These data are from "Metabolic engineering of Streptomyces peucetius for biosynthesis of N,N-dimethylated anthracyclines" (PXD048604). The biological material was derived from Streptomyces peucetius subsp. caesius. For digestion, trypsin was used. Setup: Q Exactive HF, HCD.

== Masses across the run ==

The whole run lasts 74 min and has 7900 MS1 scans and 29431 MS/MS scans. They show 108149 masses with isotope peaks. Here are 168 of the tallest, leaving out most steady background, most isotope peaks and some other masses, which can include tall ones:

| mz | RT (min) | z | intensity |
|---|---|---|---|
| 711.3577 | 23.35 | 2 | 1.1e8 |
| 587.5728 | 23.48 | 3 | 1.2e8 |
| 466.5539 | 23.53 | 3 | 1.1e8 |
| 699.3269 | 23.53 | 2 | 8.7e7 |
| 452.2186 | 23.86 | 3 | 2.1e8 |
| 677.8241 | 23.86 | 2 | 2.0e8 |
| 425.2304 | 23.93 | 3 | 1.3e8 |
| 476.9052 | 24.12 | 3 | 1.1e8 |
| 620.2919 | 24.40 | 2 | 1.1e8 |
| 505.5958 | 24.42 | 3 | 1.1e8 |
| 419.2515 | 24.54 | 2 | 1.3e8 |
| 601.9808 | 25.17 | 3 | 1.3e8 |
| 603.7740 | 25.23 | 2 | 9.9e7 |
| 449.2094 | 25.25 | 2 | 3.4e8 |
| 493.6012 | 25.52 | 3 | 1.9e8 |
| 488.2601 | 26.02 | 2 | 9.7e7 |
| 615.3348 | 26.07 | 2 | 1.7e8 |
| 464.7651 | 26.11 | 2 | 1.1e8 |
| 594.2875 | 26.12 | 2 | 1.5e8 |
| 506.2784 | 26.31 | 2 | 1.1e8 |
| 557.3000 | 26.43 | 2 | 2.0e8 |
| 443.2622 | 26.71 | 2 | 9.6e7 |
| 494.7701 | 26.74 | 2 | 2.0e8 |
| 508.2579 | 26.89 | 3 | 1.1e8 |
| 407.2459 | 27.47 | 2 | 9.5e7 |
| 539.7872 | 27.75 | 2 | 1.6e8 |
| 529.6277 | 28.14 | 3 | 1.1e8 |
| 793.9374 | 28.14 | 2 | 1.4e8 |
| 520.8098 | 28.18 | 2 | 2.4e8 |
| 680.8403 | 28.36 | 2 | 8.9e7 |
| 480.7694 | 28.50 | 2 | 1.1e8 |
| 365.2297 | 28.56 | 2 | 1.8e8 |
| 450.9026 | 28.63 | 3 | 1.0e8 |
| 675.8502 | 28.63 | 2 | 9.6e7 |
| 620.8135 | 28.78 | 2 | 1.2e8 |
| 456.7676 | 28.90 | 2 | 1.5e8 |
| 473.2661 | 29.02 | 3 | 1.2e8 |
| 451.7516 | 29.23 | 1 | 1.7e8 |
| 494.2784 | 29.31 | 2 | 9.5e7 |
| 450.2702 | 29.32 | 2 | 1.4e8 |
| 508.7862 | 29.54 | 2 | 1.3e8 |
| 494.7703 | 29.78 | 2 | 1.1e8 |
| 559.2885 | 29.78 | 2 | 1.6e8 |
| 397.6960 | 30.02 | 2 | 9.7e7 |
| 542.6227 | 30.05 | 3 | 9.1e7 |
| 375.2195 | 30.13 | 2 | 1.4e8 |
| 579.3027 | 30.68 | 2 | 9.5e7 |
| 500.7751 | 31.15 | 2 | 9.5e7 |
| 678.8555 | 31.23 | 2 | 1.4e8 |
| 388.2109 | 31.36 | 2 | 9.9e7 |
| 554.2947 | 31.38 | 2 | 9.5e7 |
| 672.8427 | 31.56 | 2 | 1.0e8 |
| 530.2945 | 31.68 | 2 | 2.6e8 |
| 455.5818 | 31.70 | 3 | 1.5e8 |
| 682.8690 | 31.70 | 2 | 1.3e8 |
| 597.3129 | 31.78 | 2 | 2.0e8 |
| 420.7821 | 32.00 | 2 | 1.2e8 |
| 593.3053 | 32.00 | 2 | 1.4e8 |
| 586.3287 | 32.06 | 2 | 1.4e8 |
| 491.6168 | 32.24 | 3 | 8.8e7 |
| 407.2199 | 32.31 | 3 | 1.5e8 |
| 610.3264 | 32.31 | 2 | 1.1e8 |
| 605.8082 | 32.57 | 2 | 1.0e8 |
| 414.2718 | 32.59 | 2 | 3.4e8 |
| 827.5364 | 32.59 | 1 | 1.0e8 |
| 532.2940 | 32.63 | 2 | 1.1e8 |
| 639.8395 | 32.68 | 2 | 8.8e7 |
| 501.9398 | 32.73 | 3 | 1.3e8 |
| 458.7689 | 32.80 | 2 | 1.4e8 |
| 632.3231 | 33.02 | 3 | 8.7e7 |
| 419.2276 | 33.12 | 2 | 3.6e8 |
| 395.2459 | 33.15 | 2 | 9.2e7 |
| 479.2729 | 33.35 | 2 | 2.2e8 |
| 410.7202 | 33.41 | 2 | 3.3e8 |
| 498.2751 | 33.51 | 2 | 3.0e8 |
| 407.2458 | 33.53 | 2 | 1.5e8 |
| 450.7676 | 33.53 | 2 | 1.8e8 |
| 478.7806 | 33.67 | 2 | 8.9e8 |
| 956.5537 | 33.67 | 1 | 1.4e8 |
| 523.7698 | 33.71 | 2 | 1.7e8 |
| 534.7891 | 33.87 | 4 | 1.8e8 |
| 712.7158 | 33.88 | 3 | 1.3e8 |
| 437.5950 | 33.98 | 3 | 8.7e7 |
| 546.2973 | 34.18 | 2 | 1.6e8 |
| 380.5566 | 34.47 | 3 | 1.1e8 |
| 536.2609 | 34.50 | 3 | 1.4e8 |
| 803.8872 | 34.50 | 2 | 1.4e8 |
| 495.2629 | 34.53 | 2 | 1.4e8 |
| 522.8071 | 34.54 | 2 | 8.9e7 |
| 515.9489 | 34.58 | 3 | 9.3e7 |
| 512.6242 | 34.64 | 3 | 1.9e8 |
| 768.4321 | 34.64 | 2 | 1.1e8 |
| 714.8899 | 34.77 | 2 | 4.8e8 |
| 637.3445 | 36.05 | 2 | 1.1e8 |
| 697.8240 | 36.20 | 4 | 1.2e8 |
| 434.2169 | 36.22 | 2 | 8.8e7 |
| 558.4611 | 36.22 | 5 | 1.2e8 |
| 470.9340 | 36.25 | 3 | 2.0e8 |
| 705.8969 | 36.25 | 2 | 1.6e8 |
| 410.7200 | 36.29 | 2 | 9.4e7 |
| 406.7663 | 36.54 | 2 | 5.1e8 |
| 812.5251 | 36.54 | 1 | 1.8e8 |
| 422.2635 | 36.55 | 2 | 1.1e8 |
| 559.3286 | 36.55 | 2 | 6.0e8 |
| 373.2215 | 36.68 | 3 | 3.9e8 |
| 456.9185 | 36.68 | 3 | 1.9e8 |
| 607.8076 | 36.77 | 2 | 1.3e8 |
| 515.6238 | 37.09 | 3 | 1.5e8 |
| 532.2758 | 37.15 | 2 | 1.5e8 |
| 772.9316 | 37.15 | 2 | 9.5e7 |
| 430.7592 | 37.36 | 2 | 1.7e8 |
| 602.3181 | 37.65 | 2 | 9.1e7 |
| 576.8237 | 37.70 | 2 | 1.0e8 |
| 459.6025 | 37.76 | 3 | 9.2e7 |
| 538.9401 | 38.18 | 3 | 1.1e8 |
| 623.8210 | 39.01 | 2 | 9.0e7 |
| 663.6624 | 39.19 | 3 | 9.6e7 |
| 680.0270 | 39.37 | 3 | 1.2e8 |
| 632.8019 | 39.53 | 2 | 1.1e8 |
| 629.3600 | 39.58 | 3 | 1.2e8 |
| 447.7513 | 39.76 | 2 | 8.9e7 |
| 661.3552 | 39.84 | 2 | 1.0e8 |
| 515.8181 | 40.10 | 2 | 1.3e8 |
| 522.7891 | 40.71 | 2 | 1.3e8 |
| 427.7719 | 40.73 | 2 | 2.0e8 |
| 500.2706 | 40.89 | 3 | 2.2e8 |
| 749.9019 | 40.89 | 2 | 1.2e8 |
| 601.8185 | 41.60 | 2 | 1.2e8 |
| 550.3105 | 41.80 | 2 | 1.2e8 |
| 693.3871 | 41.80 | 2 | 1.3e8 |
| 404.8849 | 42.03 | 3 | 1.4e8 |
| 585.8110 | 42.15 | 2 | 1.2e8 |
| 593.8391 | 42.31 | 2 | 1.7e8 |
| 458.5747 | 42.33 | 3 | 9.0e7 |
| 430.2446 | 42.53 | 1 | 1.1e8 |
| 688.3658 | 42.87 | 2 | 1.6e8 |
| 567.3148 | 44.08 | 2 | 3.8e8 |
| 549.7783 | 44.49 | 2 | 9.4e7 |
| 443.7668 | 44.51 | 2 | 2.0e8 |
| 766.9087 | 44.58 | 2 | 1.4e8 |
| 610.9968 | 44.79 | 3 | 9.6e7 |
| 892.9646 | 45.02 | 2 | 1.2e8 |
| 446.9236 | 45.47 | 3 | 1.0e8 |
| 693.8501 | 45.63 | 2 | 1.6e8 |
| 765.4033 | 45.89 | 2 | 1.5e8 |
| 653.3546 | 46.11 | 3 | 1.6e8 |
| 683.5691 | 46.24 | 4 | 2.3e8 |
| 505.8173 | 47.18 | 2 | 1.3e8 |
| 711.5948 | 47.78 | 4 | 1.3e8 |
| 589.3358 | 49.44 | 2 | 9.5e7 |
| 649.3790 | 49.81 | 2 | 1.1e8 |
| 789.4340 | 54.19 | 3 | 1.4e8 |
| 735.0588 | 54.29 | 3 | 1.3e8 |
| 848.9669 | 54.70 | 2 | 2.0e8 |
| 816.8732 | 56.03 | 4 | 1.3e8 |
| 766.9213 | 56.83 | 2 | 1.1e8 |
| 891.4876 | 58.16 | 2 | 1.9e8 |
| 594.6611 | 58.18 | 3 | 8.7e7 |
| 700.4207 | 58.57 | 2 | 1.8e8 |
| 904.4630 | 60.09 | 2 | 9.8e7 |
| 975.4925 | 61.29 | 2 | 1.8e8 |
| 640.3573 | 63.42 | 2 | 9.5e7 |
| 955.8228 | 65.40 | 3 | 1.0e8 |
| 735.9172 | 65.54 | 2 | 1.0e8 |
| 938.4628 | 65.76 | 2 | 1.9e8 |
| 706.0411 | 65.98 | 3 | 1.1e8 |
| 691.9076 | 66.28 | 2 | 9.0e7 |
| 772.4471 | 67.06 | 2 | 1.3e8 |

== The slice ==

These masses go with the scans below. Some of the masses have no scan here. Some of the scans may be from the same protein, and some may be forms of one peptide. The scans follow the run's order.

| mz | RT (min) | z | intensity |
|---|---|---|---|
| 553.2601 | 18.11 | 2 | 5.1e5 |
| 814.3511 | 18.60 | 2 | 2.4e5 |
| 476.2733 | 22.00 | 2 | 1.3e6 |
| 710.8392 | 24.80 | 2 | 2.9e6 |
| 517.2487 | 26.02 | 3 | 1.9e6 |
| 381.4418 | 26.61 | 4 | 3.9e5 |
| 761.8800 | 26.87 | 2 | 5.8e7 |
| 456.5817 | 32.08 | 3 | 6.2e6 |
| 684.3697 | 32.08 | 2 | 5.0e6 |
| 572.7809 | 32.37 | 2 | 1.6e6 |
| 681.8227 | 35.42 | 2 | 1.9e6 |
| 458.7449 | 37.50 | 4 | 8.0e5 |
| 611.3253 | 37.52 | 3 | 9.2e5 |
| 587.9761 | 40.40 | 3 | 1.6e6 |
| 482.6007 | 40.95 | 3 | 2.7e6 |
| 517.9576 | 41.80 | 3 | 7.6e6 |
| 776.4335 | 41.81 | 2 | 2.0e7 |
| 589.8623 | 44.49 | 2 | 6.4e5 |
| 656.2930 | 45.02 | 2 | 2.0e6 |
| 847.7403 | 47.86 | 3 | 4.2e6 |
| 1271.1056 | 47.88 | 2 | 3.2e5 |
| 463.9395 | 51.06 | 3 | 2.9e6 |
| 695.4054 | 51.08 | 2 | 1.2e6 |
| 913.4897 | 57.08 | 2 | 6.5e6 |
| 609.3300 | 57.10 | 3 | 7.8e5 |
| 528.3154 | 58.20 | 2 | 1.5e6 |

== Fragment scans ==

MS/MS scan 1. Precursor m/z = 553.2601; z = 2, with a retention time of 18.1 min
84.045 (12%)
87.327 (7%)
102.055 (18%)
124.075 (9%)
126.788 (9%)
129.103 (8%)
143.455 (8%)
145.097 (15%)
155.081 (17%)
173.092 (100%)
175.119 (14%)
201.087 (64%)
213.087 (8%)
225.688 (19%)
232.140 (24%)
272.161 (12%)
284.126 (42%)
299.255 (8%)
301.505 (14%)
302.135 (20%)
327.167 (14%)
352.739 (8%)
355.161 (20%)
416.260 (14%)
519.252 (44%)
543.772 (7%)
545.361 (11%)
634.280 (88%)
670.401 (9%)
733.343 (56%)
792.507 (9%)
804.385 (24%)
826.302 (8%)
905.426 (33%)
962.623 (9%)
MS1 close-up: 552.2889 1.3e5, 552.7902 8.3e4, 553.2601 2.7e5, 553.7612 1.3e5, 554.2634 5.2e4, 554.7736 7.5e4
Fragment assignments:
Imm-E-18 84.045
Imm-E 102.055
a2 173.092
y1 175.119
b2 201.087
y2 232.140
int. TAV 272.161
b3-18 284.126
b3 302.135
b4-18 355.161
y5 519.252
y6 634.280
y7 733.343
y8 804.385
y9 905.426
Proposed peptide: AETAVDSAEGR (prob. 99%)

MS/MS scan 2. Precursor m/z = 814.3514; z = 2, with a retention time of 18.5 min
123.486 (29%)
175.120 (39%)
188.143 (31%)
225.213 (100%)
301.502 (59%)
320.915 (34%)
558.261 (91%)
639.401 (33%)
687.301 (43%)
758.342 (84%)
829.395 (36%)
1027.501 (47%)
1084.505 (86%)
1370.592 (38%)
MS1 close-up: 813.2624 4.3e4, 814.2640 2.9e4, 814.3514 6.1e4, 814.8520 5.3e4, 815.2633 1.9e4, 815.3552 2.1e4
Fragment assignments:
y1 175.120
y6 558.261
y7 687.301
y8 758.342
y9 829.395
y12 1084.505
y16 1370.592
Proposed peptide: EQGGGDGPTAAEGPGGDR (prob. 90%)

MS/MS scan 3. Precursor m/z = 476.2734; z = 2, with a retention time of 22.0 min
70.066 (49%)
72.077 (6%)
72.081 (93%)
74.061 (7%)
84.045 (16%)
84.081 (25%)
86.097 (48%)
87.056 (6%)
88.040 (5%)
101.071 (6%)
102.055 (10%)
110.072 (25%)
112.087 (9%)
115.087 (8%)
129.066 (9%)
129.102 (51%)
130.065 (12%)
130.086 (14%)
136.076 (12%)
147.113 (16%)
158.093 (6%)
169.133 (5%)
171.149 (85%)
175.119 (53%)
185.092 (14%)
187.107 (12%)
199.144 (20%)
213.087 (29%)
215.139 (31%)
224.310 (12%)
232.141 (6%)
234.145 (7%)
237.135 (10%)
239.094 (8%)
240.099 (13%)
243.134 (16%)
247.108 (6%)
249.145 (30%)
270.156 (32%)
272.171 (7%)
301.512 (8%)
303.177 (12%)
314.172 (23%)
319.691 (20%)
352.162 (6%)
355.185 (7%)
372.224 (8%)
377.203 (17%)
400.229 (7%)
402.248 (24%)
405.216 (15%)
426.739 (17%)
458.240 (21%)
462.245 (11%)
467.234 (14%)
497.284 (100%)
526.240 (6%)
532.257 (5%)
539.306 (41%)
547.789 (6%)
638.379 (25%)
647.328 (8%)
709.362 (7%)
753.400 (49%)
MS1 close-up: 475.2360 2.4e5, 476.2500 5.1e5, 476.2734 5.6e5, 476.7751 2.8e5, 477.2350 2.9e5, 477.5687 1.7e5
Fragment assignments:
Imm-V 72.081
Imm-Q-17 84.045
Imm-D 88.040
Imm-Q 101.071
Imm-H 110.072
Imm-R-17 112.087
y1-17 158.093
a2 171.149
y1 175.119
b2 199.144
int. VH 237.135
y4^2+ 270.156
y2 303.177
b3 314.172
y5^2+ 319.691
int. DVH 352.162
y6^2+ 377.203
y3 402.248
y7^2+ 426.739
y4 539.306
y5 638.379
y6 753.400
Proposed peptide: VVDVHVQR (prob. 99%)
Protein: Response regulator transcription factor (OGH68_20605, A0ABY6ICE2)

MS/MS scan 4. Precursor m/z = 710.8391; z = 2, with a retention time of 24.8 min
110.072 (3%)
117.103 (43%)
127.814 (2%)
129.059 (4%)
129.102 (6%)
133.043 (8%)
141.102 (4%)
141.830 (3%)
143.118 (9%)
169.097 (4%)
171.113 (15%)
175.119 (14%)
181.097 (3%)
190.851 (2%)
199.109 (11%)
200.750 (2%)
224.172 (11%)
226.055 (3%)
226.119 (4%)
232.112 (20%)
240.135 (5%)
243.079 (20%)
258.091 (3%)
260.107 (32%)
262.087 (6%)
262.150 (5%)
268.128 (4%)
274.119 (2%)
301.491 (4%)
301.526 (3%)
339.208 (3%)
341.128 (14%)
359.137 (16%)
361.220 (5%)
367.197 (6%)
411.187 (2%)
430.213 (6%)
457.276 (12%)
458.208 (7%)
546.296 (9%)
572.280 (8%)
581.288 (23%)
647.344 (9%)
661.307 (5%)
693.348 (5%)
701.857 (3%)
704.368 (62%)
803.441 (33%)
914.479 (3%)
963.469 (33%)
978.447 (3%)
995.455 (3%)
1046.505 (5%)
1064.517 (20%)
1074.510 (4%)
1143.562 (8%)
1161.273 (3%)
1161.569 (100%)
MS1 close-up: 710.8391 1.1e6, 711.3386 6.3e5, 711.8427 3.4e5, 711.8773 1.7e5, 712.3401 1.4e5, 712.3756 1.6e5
Fragment assignments:
Imm-C(cam) 133.043
int. PT-28 171.113
y1 175.119
int. PT-18 181.097
int. PT 199.109
a2 232.112
int. C[Carbamidomethyl]P 258.091
b2 260.107
int. TC[Carbamidomethyl] 262.087
y2 262.150
int. C[Carbamidomethyl]PT-18 341.128
int. C[Carbamidomethyl]PT 359.137
y3 361.220
a4 430.213
b4 458.208
y5 546.296
y11-18^2+ 572.280
y11^2+ 581.288
y6 647.344
y12^2+ 661.307
y7 704.368
y8 803.441
y9 963.469
y10-18 1046.505
y10 1064.517
y11-18 1143.562
y11 1161.569
Proposed peptide: VC[Carbamidomethyl]PTC[Carbamidomethyl]VGTGQVSR (prob. 99%)
Protein: Chaperone protein DnaJ (dnaJ, A0ABY6IC53)

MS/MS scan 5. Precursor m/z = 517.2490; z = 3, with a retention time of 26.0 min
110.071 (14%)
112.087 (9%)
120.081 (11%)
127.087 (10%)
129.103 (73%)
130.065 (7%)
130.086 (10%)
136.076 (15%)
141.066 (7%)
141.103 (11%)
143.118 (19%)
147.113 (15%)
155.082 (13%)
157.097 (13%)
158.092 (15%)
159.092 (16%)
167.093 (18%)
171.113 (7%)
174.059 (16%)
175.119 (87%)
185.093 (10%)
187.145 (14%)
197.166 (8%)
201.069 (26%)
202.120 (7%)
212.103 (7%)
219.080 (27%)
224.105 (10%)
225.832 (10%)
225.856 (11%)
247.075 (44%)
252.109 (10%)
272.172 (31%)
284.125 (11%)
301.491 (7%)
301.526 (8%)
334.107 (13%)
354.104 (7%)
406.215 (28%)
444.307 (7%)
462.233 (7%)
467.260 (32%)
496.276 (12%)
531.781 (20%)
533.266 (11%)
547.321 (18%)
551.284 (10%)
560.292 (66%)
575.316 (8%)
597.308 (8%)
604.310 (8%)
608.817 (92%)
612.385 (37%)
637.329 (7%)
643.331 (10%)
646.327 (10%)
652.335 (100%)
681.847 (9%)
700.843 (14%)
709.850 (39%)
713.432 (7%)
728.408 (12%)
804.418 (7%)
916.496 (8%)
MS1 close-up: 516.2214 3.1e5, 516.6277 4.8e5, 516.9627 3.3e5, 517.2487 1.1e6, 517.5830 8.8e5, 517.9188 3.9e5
Fragment assignments:
Imm-R-17 112.087
int. PG-28 127.087
int. PG 155.082
int. SP-28 157.097
y1-17 158.092
y1 175.119
int. SP 185.093
a2 219.080
b2 247.075
int. PGE 284.125
b3 334.107
y11^3+ 406.215
y3 444.307
y8^2+ 467.260
y9^2+ 531.781
y10-18^2+ 551.284
y10^2+ 560.292
y11^2+ 608.817
y12-18^2+ 643.331
y12^2+ 652.335
y13-18^2+ 700.843
y13^2+ 709.850
y6-17 728.408
Proposed peptide: MDSPGESTATELRR (prob. 99%)

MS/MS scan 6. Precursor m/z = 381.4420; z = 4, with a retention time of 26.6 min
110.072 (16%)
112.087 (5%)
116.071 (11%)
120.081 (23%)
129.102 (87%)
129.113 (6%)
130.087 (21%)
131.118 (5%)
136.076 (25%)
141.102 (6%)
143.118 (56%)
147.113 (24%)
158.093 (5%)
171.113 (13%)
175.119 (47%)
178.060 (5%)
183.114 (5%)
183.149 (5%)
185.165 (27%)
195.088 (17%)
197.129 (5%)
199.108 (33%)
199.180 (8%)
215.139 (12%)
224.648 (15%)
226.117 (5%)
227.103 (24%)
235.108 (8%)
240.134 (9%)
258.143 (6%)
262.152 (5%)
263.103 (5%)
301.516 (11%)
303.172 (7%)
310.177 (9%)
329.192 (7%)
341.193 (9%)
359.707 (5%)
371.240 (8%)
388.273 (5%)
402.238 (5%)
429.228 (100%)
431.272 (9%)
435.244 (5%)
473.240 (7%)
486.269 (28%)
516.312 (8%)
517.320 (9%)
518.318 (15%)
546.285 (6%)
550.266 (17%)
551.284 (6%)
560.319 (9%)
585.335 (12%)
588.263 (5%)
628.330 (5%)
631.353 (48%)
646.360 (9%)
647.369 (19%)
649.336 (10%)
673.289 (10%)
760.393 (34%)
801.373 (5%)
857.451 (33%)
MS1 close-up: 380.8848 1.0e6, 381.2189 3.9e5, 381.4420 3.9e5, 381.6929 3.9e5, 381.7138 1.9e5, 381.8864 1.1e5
Fragment assignments:
Imm-F 120.081
y1-18 129.102
y1-17 130.087
Imm-Y 136.076
y1 147.113
y2 310.177
y3 473.240
y4 588.263
Proposed peptide: STKDFVEKDYYK (prob. 90%)
Protein: Chaperone protein DnaJ (dnaJ, A0ABY6IC53)

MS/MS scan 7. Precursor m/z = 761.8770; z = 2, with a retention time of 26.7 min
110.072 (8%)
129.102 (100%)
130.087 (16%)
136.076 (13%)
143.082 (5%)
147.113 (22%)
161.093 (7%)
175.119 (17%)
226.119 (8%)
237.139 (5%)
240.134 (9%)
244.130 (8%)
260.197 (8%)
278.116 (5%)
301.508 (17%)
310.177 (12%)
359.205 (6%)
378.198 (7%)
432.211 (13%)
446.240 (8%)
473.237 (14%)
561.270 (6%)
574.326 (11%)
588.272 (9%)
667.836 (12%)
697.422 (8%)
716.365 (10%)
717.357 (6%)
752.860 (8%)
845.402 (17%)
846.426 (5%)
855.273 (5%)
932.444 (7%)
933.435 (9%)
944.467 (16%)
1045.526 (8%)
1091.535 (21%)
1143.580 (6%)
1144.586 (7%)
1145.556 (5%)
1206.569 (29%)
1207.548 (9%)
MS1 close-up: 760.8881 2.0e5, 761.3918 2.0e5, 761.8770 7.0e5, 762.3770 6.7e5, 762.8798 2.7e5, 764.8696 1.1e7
Same neutral mass as scan 6, in a different charge state and at about the same time. Shared peaks include scan 6's y1, y2, y3 and y4.
Fragment assignments:
y1-18 129.102
y1-17 130.087
Imm-Y 136.076
y1 147.113
a2 161.093
int. KD 244.130
y2 310.177
b4 432.211
y3 473.237
b5-18 561.270
y4 588.272
y10^2+ 667.836
y5 716.365
parent-18^2+ 752.860
y6 845.402
y7 944.467
y8 1091.535
y9 1206.569
Proposed peptide: STKDFVEKDYYK (prob. 99%)
Protein: Chaperone protein DnaJ (dnaJ, A0ABY6IC53)

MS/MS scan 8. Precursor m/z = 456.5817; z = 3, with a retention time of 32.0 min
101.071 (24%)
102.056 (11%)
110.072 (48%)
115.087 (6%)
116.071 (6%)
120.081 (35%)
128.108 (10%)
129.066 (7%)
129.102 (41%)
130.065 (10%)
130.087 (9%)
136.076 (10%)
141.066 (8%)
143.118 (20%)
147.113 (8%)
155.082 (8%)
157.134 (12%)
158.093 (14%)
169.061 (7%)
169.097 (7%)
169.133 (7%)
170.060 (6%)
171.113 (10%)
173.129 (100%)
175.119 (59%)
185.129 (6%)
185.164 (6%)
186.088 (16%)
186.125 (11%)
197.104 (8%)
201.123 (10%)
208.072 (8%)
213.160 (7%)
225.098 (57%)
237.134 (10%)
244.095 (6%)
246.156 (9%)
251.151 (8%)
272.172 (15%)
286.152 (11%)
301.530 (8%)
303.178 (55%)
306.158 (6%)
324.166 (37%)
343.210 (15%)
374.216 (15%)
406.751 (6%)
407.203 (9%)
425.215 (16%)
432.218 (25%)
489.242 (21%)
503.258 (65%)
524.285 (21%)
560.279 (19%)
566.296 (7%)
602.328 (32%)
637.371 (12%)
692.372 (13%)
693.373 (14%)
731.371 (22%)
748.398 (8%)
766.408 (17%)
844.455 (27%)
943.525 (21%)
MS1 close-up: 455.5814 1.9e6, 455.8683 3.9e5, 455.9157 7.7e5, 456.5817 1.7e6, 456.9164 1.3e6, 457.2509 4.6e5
Fragment assignments:
Imm-Q 101.071
Imm-E 102.056
Imm-H 110.072
int. VA-28 143.118
y1-17 158.093
int. VA 171.113
a2 173.129
y1 175.119
int. VL-28 185.164
int. SH-28 197.104
b2 201.123
int. VL 213.160
int. SH 225.098
int. HV 237.134
y2-17 286.152
y2 303.178
int. VSH-18 306.158
int. VSH 324.166
b4-18 407.203
b4 425.215
y3 432.218
y4 503.258
b5 524.285
y5 602.328
b6 637.371
y6 731.371
b7-18 748.398
b7 766.408
y7 844.455
y8 943.525
Proposed peptide: TVSHVLEVAEQR (prob. 99%)
Probably co-isolated: ALLHAGEIADQAR [z=3] - b2 185.129, y2 246.156, y3 374.216, y4 489.242, y5 560.279, b7 692.372

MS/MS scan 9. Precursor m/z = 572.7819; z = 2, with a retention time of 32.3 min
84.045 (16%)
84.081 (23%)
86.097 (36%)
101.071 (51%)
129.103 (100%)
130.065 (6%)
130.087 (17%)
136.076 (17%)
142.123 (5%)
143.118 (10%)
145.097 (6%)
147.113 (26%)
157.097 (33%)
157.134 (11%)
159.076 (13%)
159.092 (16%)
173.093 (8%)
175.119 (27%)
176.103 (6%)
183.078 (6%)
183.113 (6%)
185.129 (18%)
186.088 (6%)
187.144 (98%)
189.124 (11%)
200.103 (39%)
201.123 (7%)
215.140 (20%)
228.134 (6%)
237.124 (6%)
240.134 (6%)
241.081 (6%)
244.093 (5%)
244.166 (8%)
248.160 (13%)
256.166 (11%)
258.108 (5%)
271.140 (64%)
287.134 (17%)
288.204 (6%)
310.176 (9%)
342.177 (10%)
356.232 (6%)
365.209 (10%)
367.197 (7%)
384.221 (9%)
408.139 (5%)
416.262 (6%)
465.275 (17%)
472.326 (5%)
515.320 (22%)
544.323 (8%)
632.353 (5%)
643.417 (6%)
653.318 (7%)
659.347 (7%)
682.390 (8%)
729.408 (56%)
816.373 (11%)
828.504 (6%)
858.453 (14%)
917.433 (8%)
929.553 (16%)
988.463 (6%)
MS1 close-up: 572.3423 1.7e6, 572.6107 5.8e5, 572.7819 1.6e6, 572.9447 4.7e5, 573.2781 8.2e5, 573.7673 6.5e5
Fragment assignments:
Imm-E-18 84.045
Imm-K-17 84.081
a2 129.103
y1-17 130.087
Imm-Y 136.076
y1 147.113
b2 157.097
b3 228.134
y2 310.176
int. YED 408.139
y5 653.318
y6 816.373
y7 917.433
y8 988.463
Proposed peptide: GVATYEDVYK (prob. 99%)

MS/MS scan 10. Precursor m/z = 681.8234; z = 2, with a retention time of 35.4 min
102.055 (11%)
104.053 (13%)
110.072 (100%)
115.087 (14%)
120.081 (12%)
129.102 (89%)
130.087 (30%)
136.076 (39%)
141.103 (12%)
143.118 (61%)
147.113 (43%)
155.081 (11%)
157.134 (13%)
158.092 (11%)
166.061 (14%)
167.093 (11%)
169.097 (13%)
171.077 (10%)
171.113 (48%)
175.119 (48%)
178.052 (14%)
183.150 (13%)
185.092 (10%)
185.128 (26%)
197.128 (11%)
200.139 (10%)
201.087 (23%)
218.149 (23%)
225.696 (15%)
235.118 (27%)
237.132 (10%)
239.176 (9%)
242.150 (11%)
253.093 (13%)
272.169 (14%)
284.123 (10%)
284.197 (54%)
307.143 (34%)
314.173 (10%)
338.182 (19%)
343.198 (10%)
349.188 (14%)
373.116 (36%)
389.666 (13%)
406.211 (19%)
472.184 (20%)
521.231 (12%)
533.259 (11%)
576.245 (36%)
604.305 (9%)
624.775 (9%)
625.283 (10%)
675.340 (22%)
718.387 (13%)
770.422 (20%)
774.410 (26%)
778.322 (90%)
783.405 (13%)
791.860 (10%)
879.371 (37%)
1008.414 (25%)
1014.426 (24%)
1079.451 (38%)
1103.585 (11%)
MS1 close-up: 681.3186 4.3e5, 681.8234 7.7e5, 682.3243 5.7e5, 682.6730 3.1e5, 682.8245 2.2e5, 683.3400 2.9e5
Fragment assignments:
Imm-E 102.055
y1-18 129.102
y1-17 130.087
a2 143.118
y1 147.113
b2 171.113
b3 284.197
y2 307.143
int. IAE 314.173
int. PC[Carbamidomethyl]D 373.116
y6^2+ 389.666
y3 406.211
int. PC[Carbamidomethyl]DV 472.184
y6 778.322
y7 879.371
y8 1008.414
y9 1079.451
Proposed peptide: GLIAETPC[Carbamidomethyl]DVC[Carbamidomethyl]K (prob. 99%)
Protein: Chaperone protein DnaJ (dnaJ, A0ABY6IC53)

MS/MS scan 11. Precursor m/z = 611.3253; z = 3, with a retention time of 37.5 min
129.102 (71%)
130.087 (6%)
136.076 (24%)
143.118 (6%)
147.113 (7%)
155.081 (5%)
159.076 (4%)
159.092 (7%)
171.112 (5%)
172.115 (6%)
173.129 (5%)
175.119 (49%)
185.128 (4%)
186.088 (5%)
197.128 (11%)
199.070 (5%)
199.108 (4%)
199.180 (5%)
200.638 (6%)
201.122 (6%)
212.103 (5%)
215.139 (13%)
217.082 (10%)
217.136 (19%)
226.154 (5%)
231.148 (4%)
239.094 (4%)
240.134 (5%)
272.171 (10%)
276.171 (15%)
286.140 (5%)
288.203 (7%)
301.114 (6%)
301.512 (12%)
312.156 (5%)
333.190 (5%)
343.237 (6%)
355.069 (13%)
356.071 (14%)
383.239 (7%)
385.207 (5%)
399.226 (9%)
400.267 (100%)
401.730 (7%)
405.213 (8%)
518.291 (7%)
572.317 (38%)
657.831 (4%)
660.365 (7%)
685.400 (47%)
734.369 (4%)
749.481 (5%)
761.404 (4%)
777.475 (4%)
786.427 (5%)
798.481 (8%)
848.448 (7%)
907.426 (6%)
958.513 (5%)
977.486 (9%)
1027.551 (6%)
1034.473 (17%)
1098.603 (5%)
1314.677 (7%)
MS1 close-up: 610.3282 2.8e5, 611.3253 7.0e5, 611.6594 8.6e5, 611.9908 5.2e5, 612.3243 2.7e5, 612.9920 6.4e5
Fragment assignments:
int. LG-28 143.118
int. LG 171.112
int. IS-28 173.129
y1 175.119
int. AN 186.088
int. SE-18 199.070
y3^2+ 200.638
int. IS 201.122
int. SE 217.082
int. PK 226.154
b2 276.171
int. LGD 286.140
int. AND 301.114
y3-17 383.239
int. DILG 399.226
y3 400.267
b3 405.213
b4 518.291
y5 572.317
y12^2+ 657.831
y6 685.400
b6 734.369
y7 798.481
y9 1027.551
b9 1034.473
y10 1098.603
y12 1314.677
Proposed peptide: FKEISEANDILGDPKR (prob. 99%)
Protein: Chaperone protein DnaJ (dnaJ, A0ABY6IC53)

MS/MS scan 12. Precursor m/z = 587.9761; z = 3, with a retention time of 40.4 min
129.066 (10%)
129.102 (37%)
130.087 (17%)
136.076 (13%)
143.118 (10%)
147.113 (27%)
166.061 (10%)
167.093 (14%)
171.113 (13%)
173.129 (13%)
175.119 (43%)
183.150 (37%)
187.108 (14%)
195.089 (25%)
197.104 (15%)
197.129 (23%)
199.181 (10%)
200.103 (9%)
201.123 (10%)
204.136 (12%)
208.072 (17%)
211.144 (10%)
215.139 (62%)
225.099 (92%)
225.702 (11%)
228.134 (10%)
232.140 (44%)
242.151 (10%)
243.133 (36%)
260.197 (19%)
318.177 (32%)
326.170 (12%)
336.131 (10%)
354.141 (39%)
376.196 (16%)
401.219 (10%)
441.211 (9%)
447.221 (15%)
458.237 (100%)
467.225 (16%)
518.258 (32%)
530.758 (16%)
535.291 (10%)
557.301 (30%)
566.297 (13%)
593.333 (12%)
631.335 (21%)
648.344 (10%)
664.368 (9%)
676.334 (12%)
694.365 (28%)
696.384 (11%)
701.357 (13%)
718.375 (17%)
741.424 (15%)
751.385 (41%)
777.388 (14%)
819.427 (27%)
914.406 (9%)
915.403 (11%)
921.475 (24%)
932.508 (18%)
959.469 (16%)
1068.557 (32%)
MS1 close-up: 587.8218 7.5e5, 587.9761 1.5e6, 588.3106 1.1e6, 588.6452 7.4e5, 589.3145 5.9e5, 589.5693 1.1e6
Fragment assignments:
int. GI-28 143.118
int. GH-28 167.093
int. GI 171.113
y1 175.119
int. GH 195.089
a2 197.104
int. VP 197.129
int. EL-28 215.139
b2 225.099
int. VQ 228.134
y2 232.140
int. EL 243.133
int. VPE 326.170
b3-18 336.131
b3 354.141
y7^2+ 376.196
y4-17 441.211
y4 458.237
b4 467.225
y5 557.301
b5 566.297
y12^2+ 648.344
b6-18 676.334
y13-17^2+ 696.384
b13^2+ 701.357
y7 751.385
b10 1068.557
Proposed peptide: SHELVQFGIGHVPEGR (prob. 99%)

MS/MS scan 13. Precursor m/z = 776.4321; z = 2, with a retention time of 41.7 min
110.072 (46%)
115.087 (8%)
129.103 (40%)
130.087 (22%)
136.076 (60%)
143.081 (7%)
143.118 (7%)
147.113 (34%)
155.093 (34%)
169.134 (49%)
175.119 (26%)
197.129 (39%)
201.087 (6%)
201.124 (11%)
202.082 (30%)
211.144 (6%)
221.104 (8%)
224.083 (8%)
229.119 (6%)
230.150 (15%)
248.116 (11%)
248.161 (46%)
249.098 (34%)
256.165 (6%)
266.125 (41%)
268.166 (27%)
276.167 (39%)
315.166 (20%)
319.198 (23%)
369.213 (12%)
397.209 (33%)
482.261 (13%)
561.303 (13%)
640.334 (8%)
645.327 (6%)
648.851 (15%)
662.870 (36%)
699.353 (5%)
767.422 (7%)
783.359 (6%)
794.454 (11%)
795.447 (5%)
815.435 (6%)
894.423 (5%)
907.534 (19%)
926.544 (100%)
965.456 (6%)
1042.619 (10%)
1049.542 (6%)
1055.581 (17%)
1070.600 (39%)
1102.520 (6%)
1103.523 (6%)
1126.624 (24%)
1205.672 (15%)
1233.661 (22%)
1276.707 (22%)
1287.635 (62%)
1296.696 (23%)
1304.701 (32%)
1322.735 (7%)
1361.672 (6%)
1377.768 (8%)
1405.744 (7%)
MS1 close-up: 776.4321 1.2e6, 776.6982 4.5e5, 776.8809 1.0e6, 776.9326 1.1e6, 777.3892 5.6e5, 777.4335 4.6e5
Fragment assignments:
a2 115.087
y1-18 129.103
y1-17 130.087
Imm-Y 136.076
b2 143.081
y1 147.113
y2-18 230.150
y2 248.161
b3 256.165
int. LPG 268.166
y3 319.198
y4 482.261
y11-17^2+ 640.334
y5 645.327
y11^2+ 648.851
parent-18^2+ 767.422
b8 794.454
b9 907.534
b10 1070.600
a11 1205.672
b11 1233.661
a12 1276.707
y11 1296.696
b12 1304.701
b13 1405.744
Proposed peptide: AALPGRVELYYATK (prob. 99%)

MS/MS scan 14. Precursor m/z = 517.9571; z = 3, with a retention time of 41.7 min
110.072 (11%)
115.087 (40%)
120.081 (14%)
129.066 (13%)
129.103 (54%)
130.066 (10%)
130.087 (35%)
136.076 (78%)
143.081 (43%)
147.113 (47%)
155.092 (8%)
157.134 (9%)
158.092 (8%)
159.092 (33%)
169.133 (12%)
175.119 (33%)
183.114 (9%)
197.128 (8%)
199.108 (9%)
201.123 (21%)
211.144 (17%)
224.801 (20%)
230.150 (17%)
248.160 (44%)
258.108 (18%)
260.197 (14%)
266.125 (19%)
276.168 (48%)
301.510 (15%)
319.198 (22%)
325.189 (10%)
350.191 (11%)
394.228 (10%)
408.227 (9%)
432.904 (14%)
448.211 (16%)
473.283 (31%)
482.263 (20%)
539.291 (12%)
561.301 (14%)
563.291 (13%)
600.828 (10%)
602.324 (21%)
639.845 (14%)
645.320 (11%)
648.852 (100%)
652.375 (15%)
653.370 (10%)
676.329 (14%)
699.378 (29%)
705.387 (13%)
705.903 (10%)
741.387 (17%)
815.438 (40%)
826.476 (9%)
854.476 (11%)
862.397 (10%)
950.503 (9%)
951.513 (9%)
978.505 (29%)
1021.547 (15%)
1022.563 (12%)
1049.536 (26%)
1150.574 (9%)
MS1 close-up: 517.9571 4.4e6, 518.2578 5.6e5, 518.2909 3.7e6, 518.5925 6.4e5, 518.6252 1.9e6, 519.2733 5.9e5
The same neutral mass as scan 13, in a different charge state and at about the same time. Recurring here: scan 13's b2, y1, y2, y3, y4, y5 and y11^2+.
Fragment assignments:
a2 115.087
y1-18 129.103
y1-17 130.087
Imm-Y 136.076
b2 143.081
y1 147.113
y2-18 230.150
y2 248.160
y3 319.198
y11^3+ 432.904
y4 482.263
int. PGRVE 539.291
y11-18^2+ 639.845
y5 645.320
y11^2+ 648.852
int. PGRVEL 652.375
y12^2+ 705.387
y6-17 741.387
Proposed peptide: AALPGRVELYYATK (prob. 99%)

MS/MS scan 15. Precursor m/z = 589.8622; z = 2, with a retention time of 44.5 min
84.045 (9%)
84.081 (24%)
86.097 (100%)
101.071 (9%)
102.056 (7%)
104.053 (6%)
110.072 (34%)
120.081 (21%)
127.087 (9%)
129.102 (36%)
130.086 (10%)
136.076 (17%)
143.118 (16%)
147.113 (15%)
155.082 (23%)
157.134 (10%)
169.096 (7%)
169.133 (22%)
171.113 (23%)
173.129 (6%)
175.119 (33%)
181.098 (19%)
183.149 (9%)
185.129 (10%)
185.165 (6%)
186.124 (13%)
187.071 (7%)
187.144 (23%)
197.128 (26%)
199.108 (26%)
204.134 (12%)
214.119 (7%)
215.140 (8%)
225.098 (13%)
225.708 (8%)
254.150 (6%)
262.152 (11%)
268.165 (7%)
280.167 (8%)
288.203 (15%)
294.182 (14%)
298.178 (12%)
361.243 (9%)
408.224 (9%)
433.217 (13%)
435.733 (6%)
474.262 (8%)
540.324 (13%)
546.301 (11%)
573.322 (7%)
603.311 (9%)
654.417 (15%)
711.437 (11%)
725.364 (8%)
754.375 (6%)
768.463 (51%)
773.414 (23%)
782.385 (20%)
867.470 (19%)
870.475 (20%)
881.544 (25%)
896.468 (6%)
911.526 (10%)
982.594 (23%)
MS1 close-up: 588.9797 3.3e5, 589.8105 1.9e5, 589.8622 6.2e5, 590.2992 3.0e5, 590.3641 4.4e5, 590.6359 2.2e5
Fragment assignments:
Imm-K-17 84.081
Imm-L/I 86.097
y1-18 129.102
y1-17 130.086
y1 147.113
a2 169.133
b2 197.128
b3-18 280.167
int. PPV 294.182
b3 298.178
y3 361.243
y11^2+ 540.324
y6 654.417
y7 711.437
y8 768.463
y9 881.544
y10 982.594
Proposed peptide: VPTLGGPPVTLK (prob. 99%)
Protein: Chaperone protein DnaJ (dnaJ, A0ABY6IC53)

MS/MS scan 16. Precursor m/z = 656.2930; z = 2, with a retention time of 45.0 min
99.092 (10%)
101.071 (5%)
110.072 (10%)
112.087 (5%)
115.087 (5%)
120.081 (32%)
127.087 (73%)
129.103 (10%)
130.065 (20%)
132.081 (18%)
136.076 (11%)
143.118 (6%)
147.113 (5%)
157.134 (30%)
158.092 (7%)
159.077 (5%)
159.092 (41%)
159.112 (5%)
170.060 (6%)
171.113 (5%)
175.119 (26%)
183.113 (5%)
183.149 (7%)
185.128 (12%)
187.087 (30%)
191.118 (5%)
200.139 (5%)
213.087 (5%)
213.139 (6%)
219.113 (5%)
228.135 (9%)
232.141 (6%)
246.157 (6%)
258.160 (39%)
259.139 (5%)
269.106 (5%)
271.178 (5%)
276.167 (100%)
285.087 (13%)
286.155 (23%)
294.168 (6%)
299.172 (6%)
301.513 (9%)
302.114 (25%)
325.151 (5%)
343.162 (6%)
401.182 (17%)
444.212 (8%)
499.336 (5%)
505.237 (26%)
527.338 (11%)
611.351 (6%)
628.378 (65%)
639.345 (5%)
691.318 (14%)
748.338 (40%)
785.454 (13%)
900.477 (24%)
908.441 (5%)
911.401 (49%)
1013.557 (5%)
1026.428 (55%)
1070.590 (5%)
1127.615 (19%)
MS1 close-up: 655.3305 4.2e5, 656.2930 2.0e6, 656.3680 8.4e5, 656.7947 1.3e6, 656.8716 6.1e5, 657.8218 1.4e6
Fragment assignments:
Imm-R-17 112.087
Imm-Y 136.076
y1-17 158.092
Imm-W 159.092
y1 175.119
a2 258.160
y2-17 259.139
y2 276.167
b2 286.155
int. WD 302.114
b3 401.182
y5 505.237
y6 691.318
y7 748.338
y8 911.401
y9 1026.428
Proposed peptide: VWDYGWGGDTR (prob. 99%)
Protein: Response regulator transcription factor (OGH68_20605, A0ABY6ICE2)
Probably co-isolated: ALGGLDEPTLVAR [z=2] - b2 185.128, y2 246.157, b4 299.172, y7 785.454, y8 900.477, y9 1013.557, y10 1070.590

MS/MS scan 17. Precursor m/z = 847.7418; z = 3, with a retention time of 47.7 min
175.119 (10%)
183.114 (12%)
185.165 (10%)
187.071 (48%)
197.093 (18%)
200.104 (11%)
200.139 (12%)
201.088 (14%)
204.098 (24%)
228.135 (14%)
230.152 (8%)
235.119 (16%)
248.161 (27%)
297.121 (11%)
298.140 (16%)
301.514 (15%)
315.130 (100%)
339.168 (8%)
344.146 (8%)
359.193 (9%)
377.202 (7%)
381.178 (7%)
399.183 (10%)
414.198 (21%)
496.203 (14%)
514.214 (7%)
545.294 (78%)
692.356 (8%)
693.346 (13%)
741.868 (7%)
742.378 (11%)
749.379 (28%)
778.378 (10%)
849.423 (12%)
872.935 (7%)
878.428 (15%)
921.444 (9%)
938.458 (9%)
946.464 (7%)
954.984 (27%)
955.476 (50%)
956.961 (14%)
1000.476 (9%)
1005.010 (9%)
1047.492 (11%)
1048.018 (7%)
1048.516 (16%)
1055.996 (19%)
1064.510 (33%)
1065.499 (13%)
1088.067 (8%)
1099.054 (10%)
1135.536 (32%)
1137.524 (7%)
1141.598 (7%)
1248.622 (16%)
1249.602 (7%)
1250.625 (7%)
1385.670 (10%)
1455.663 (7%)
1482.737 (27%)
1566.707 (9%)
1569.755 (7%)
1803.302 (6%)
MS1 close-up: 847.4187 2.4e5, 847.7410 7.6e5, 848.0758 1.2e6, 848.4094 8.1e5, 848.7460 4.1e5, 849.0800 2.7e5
Fragment assignments:
b2 187.071
int. AQ 200.104
int. QV-28 200.139
int. AE 201.088
int. QV 228.135
y2-18 230.152
int. PH 235.119
y2 248.161
b3-18 297.121
int. PAE 298.140
b3 315.130
y3-18 359.193
y3 377.202
b4 414.198
y5 545.294
y6 692.356
y12^2+ 693.346
y13^2+ 741.868
y7 749.379
y8 878.428
y17^2+ 921.444
y18^2+ 956.961
y19^2+ 1000.476
b20^2+ 1047.492
y20-17^2+ 1055.996
y9 1064.510
y10 1135.536
y11 1248.622
y12 1385.670
y13 1482.737
y14 1569.755
Proposed peptide: DAQVQSAGNTSPHLAWEGFPAETK (prob. 99%)

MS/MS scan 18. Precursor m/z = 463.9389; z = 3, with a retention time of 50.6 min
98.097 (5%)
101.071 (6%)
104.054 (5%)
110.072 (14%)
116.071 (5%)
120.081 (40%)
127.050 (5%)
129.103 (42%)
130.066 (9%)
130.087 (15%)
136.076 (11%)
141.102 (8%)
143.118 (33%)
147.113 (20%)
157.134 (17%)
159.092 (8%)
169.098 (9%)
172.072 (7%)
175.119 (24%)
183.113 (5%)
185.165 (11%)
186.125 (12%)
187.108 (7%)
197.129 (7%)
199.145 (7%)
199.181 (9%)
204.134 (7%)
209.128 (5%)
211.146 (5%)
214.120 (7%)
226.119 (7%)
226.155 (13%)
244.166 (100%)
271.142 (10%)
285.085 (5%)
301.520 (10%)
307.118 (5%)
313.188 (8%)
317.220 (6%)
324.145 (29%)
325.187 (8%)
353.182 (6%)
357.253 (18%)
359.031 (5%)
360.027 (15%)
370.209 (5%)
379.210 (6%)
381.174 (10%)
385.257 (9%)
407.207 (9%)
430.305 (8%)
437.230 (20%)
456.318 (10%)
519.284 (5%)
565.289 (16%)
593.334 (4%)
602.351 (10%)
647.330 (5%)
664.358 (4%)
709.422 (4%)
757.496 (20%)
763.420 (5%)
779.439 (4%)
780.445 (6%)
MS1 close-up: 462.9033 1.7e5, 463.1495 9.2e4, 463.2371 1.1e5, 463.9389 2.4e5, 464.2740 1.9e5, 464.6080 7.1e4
Fragment assignments:
Imm-Q 101.071
Imm-H 110.072
y1-18 129.103
y1-17 130.087
y1 147.113
Imm-W 159.092
y2-18 226.155
y2 244.166
int. VGN 271.142
int. NVV 313.188
b2 324.145
y3 357.253
int. VGNV 370.209
int. HLQ 379.210
b3 437.230
y4 456.318
b4 565.289
b5-17 647.330
b5 664.358
y7-17 709.422
Proposed peptide: WHLQVGNVVIPK (prob. 99%)

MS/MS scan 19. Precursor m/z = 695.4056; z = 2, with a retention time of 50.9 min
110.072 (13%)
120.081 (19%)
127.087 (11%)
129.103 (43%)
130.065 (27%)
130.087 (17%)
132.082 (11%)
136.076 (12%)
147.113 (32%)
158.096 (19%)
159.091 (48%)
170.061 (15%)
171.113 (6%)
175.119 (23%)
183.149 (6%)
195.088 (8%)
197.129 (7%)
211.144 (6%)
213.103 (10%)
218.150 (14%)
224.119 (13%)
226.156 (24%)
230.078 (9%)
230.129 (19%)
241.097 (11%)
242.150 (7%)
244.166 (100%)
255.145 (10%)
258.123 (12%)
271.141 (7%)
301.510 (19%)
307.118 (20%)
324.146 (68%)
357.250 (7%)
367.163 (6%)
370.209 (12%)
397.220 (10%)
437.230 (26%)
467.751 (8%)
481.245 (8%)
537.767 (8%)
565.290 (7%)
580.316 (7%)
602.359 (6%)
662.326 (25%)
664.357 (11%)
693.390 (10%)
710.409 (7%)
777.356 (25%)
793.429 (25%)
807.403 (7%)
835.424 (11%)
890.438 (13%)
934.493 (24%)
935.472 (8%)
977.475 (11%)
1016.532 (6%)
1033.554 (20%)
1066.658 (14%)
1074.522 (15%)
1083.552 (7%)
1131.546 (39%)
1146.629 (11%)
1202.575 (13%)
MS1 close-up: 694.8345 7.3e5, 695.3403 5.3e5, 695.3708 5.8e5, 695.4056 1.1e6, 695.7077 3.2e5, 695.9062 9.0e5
The same neutral mass as scan 18, in a different charge state and at about the same time. Recurring here: that scan's b2, b3, b4, b5, y1, y2 and y3.
Fragment assignments:
Imm-H 110.072
y1-18 129.103
y1-17 130.087
y1 147.113
Imm-W 159.091
y2-18 226.156
y2 244.166
int. VGN 271.141
b2 324.146
y3 357.250
int. VGNV 370.209
b3 437.230
b8^2+ 467.751
b4 565.290
y11^2+ 602.359
b5 664.357
b7 835.424
b8 934.493
b9-17 1016.532
b9 1033.554
y10 1066.658
b10 1146.629
Proposed peptide: WHLQVGNVVIPK (prob. 99%)

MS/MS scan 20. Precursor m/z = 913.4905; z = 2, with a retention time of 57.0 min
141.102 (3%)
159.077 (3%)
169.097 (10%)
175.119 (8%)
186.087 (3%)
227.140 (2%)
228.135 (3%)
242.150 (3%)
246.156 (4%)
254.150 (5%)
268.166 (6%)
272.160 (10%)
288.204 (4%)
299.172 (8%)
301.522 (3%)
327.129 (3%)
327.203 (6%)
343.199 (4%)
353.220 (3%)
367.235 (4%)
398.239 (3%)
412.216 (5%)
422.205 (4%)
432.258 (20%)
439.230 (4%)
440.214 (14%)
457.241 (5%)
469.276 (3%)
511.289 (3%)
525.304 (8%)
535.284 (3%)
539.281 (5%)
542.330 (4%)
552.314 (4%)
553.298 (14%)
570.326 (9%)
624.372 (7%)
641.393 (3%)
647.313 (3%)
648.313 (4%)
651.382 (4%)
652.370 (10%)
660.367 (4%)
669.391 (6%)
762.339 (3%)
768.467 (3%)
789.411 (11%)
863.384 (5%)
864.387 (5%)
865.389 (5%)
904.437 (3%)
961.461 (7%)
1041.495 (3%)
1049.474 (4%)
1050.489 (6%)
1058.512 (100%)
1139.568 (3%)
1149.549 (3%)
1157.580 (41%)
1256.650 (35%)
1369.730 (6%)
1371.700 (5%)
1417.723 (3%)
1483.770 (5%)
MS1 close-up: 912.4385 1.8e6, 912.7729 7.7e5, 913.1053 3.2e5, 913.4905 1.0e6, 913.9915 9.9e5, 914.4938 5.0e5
Fragment assignments:
b2 159.077
y1 175.119
int. AN 186.087
int. NL 228.135
int. GLA 242.150
b3-18 254.150
b3 272.160
int. LAN 299.172
int. NLV 327.203
b4 343.199
int. VVPG 353.220
int. ANLV 398.239
y4 432.258
b5-18 439.230
b5-17 440.214
b5 457.241
a6 542.330
b6-18 552.314
b6-17 553.298
b6 570.326
b7-18 651.382
b7-17 652.370
y6 660.367
b7 669.391
b8 768.467
y7 789.411
y8 904.437
y9 961.461
y10-17 1041.495
y10 1058.512
y11-18 1139.568
y11 1157.580
y12 1256.650
y13 1369.730
y14 1483.770
Proposed peptide: TGLANLVVPGDELDSAVR (prob. 99%)

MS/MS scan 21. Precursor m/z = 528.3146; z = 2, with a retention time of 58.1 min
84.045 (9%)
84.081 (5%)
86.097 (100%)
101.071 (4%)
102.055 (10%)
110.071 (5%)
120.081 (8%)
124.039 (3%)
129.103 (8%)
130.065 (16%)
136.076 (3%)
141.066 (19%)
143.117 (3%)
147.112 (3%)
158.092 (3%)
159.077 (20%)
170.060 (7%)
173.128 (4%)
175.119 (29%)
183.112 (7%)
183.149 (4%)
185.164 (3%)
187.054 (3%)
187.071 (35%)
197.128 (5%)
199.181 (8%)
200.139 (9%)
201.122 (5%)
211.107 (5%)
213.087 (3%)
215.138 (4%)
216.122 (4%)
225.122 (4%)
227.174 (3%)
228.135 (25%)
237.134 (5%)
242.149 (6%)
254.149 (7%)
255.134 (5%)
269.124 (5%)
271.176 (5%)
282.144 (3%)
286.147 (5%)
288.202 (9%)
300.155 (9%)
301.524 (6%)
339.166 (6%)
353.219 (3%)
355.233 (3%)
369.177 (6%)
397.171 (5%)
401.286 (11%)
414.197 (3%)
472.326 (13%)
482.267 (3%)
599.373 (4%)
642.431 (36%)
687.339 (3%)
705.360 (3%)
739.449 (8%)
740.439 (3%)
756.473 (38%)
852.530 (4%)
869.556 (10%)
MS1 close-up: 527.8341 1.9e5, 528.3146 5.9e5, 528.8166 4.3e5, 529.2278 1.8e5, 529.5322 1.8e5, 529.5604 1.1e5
Fragment assignments:
Imm-E-18 84.045
Imm-L/I 86.097
Imm-E 102.055
y1-17 158.092
a2 159.077
y1 175.119
b2 187.071
int. LL-28 199.181
int. LN-28 200.139
int. LL 227.174
int. LN 228.135
int. LGA 242.149
y2-17 271.176
b3-18 282.144
y2 288.202
b3 300.155
int. LGAL 355.233
b4-17 397.171
y3 401.286
b4 414.197
y4 472.326
y6 642.431
y7-17 739.449
y7 756.473
y8-17 852.530
y8 869.556
Proposed peptide: GELNLGALLR (prob. 99%)
Protein: NAD(P)H-quinone oxidoreductase (OGH68_18910, A0ABY6I8K6)

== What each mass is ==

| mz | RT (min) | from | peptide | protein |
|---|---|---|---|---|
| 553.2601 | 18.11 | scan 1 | AETAVDSAEGR | - |
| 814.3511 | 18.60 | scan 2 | EQGGGDGPTAAEGPGGDR | - |
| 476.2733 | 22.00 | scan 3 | VVDVHVQR | Response regulator transcription factor (A0ABY6ICE2) |
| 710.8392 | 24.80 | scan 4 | VC[Carbamidomethyl]PTC[Carbamidomethyl]VGTGQVSR | dnaJ |
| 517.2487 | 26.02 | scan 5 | MDSPGESTATELRR | - |
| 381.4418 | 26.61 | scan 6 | STKDFVEKDYYK | dnaJ |
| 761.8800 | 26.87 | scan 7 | STKDFVEKDYYK | dnaJ |
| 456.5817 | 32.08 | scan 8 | TVSHVLEVAEQR | - |
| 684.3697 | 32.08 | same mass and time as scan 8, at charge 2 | TVSHVLEVAEQR | - |
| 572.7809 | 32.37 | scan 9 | GVATYEDVYK | - |
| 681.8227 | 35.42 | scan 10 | GLIAETPC[Carbamidomethyl]DVC[Carbamidomethyl]K | dnaJ |
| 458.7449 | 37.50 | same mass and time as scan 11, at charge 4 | FKEISEANDILGDPKR | dnaJ |
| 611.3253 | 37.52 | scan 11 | FKEISEANDILGDPKR | dnaJ |
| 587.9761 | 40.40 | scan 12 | SHELVQFGIGHVPEGR | - |
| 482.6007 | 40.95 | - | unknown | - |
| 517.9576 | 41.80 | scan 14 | AALPGRVELYYATK | - |
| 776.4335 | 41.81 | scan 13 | AALPGRVELYYATK | - |
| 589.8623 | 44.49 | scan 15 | VPTLGGPPVTLK | dnaJ |
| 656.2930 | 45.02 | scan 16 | VWDYGWGGDTR | Response regulator transcription factor (A0ABY6ICE2) |
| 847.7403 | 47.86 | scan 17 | DAQVQSAGNTSPHLAWEGFPAETK | - |
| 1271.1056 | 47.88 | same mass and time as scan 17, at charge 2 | DAQVQSAGNTSPHLAWEGFPAETK | - |
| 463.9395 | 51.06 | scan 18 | WHLQVGNVVIPK | - |
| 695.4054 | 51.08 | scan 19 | WHLQVGNVVIPK | - |
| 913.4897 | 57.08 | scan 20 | TGLANLVVPGDELDSAVR | - |
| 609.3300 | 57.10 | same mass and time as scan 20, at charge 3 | TGLANLVVPGDELDSAVR | - |
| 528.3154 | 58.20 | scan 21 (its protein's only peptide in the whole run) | GELNLGALLR | NAD(P)H-quinone oxidoreductase (A0ABY6I8K6) (rests on one peptide) |

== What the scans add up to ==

- Scans 3 and 16: 2 peptides of Response regulator transcription factor (OGH68_20605, A0ABY6ICE2). These scans cover residues 194-212 of its 234 residues.
- Scans 4, 6, 7, 10, 11 and 15: 5 peptides of Chaperone protein DnaJ (dnaJ, A0ABY6IC53). These scans cover residues 2-13, 52-67, 189-201, 220-231 and 312-323 of its 394 residues.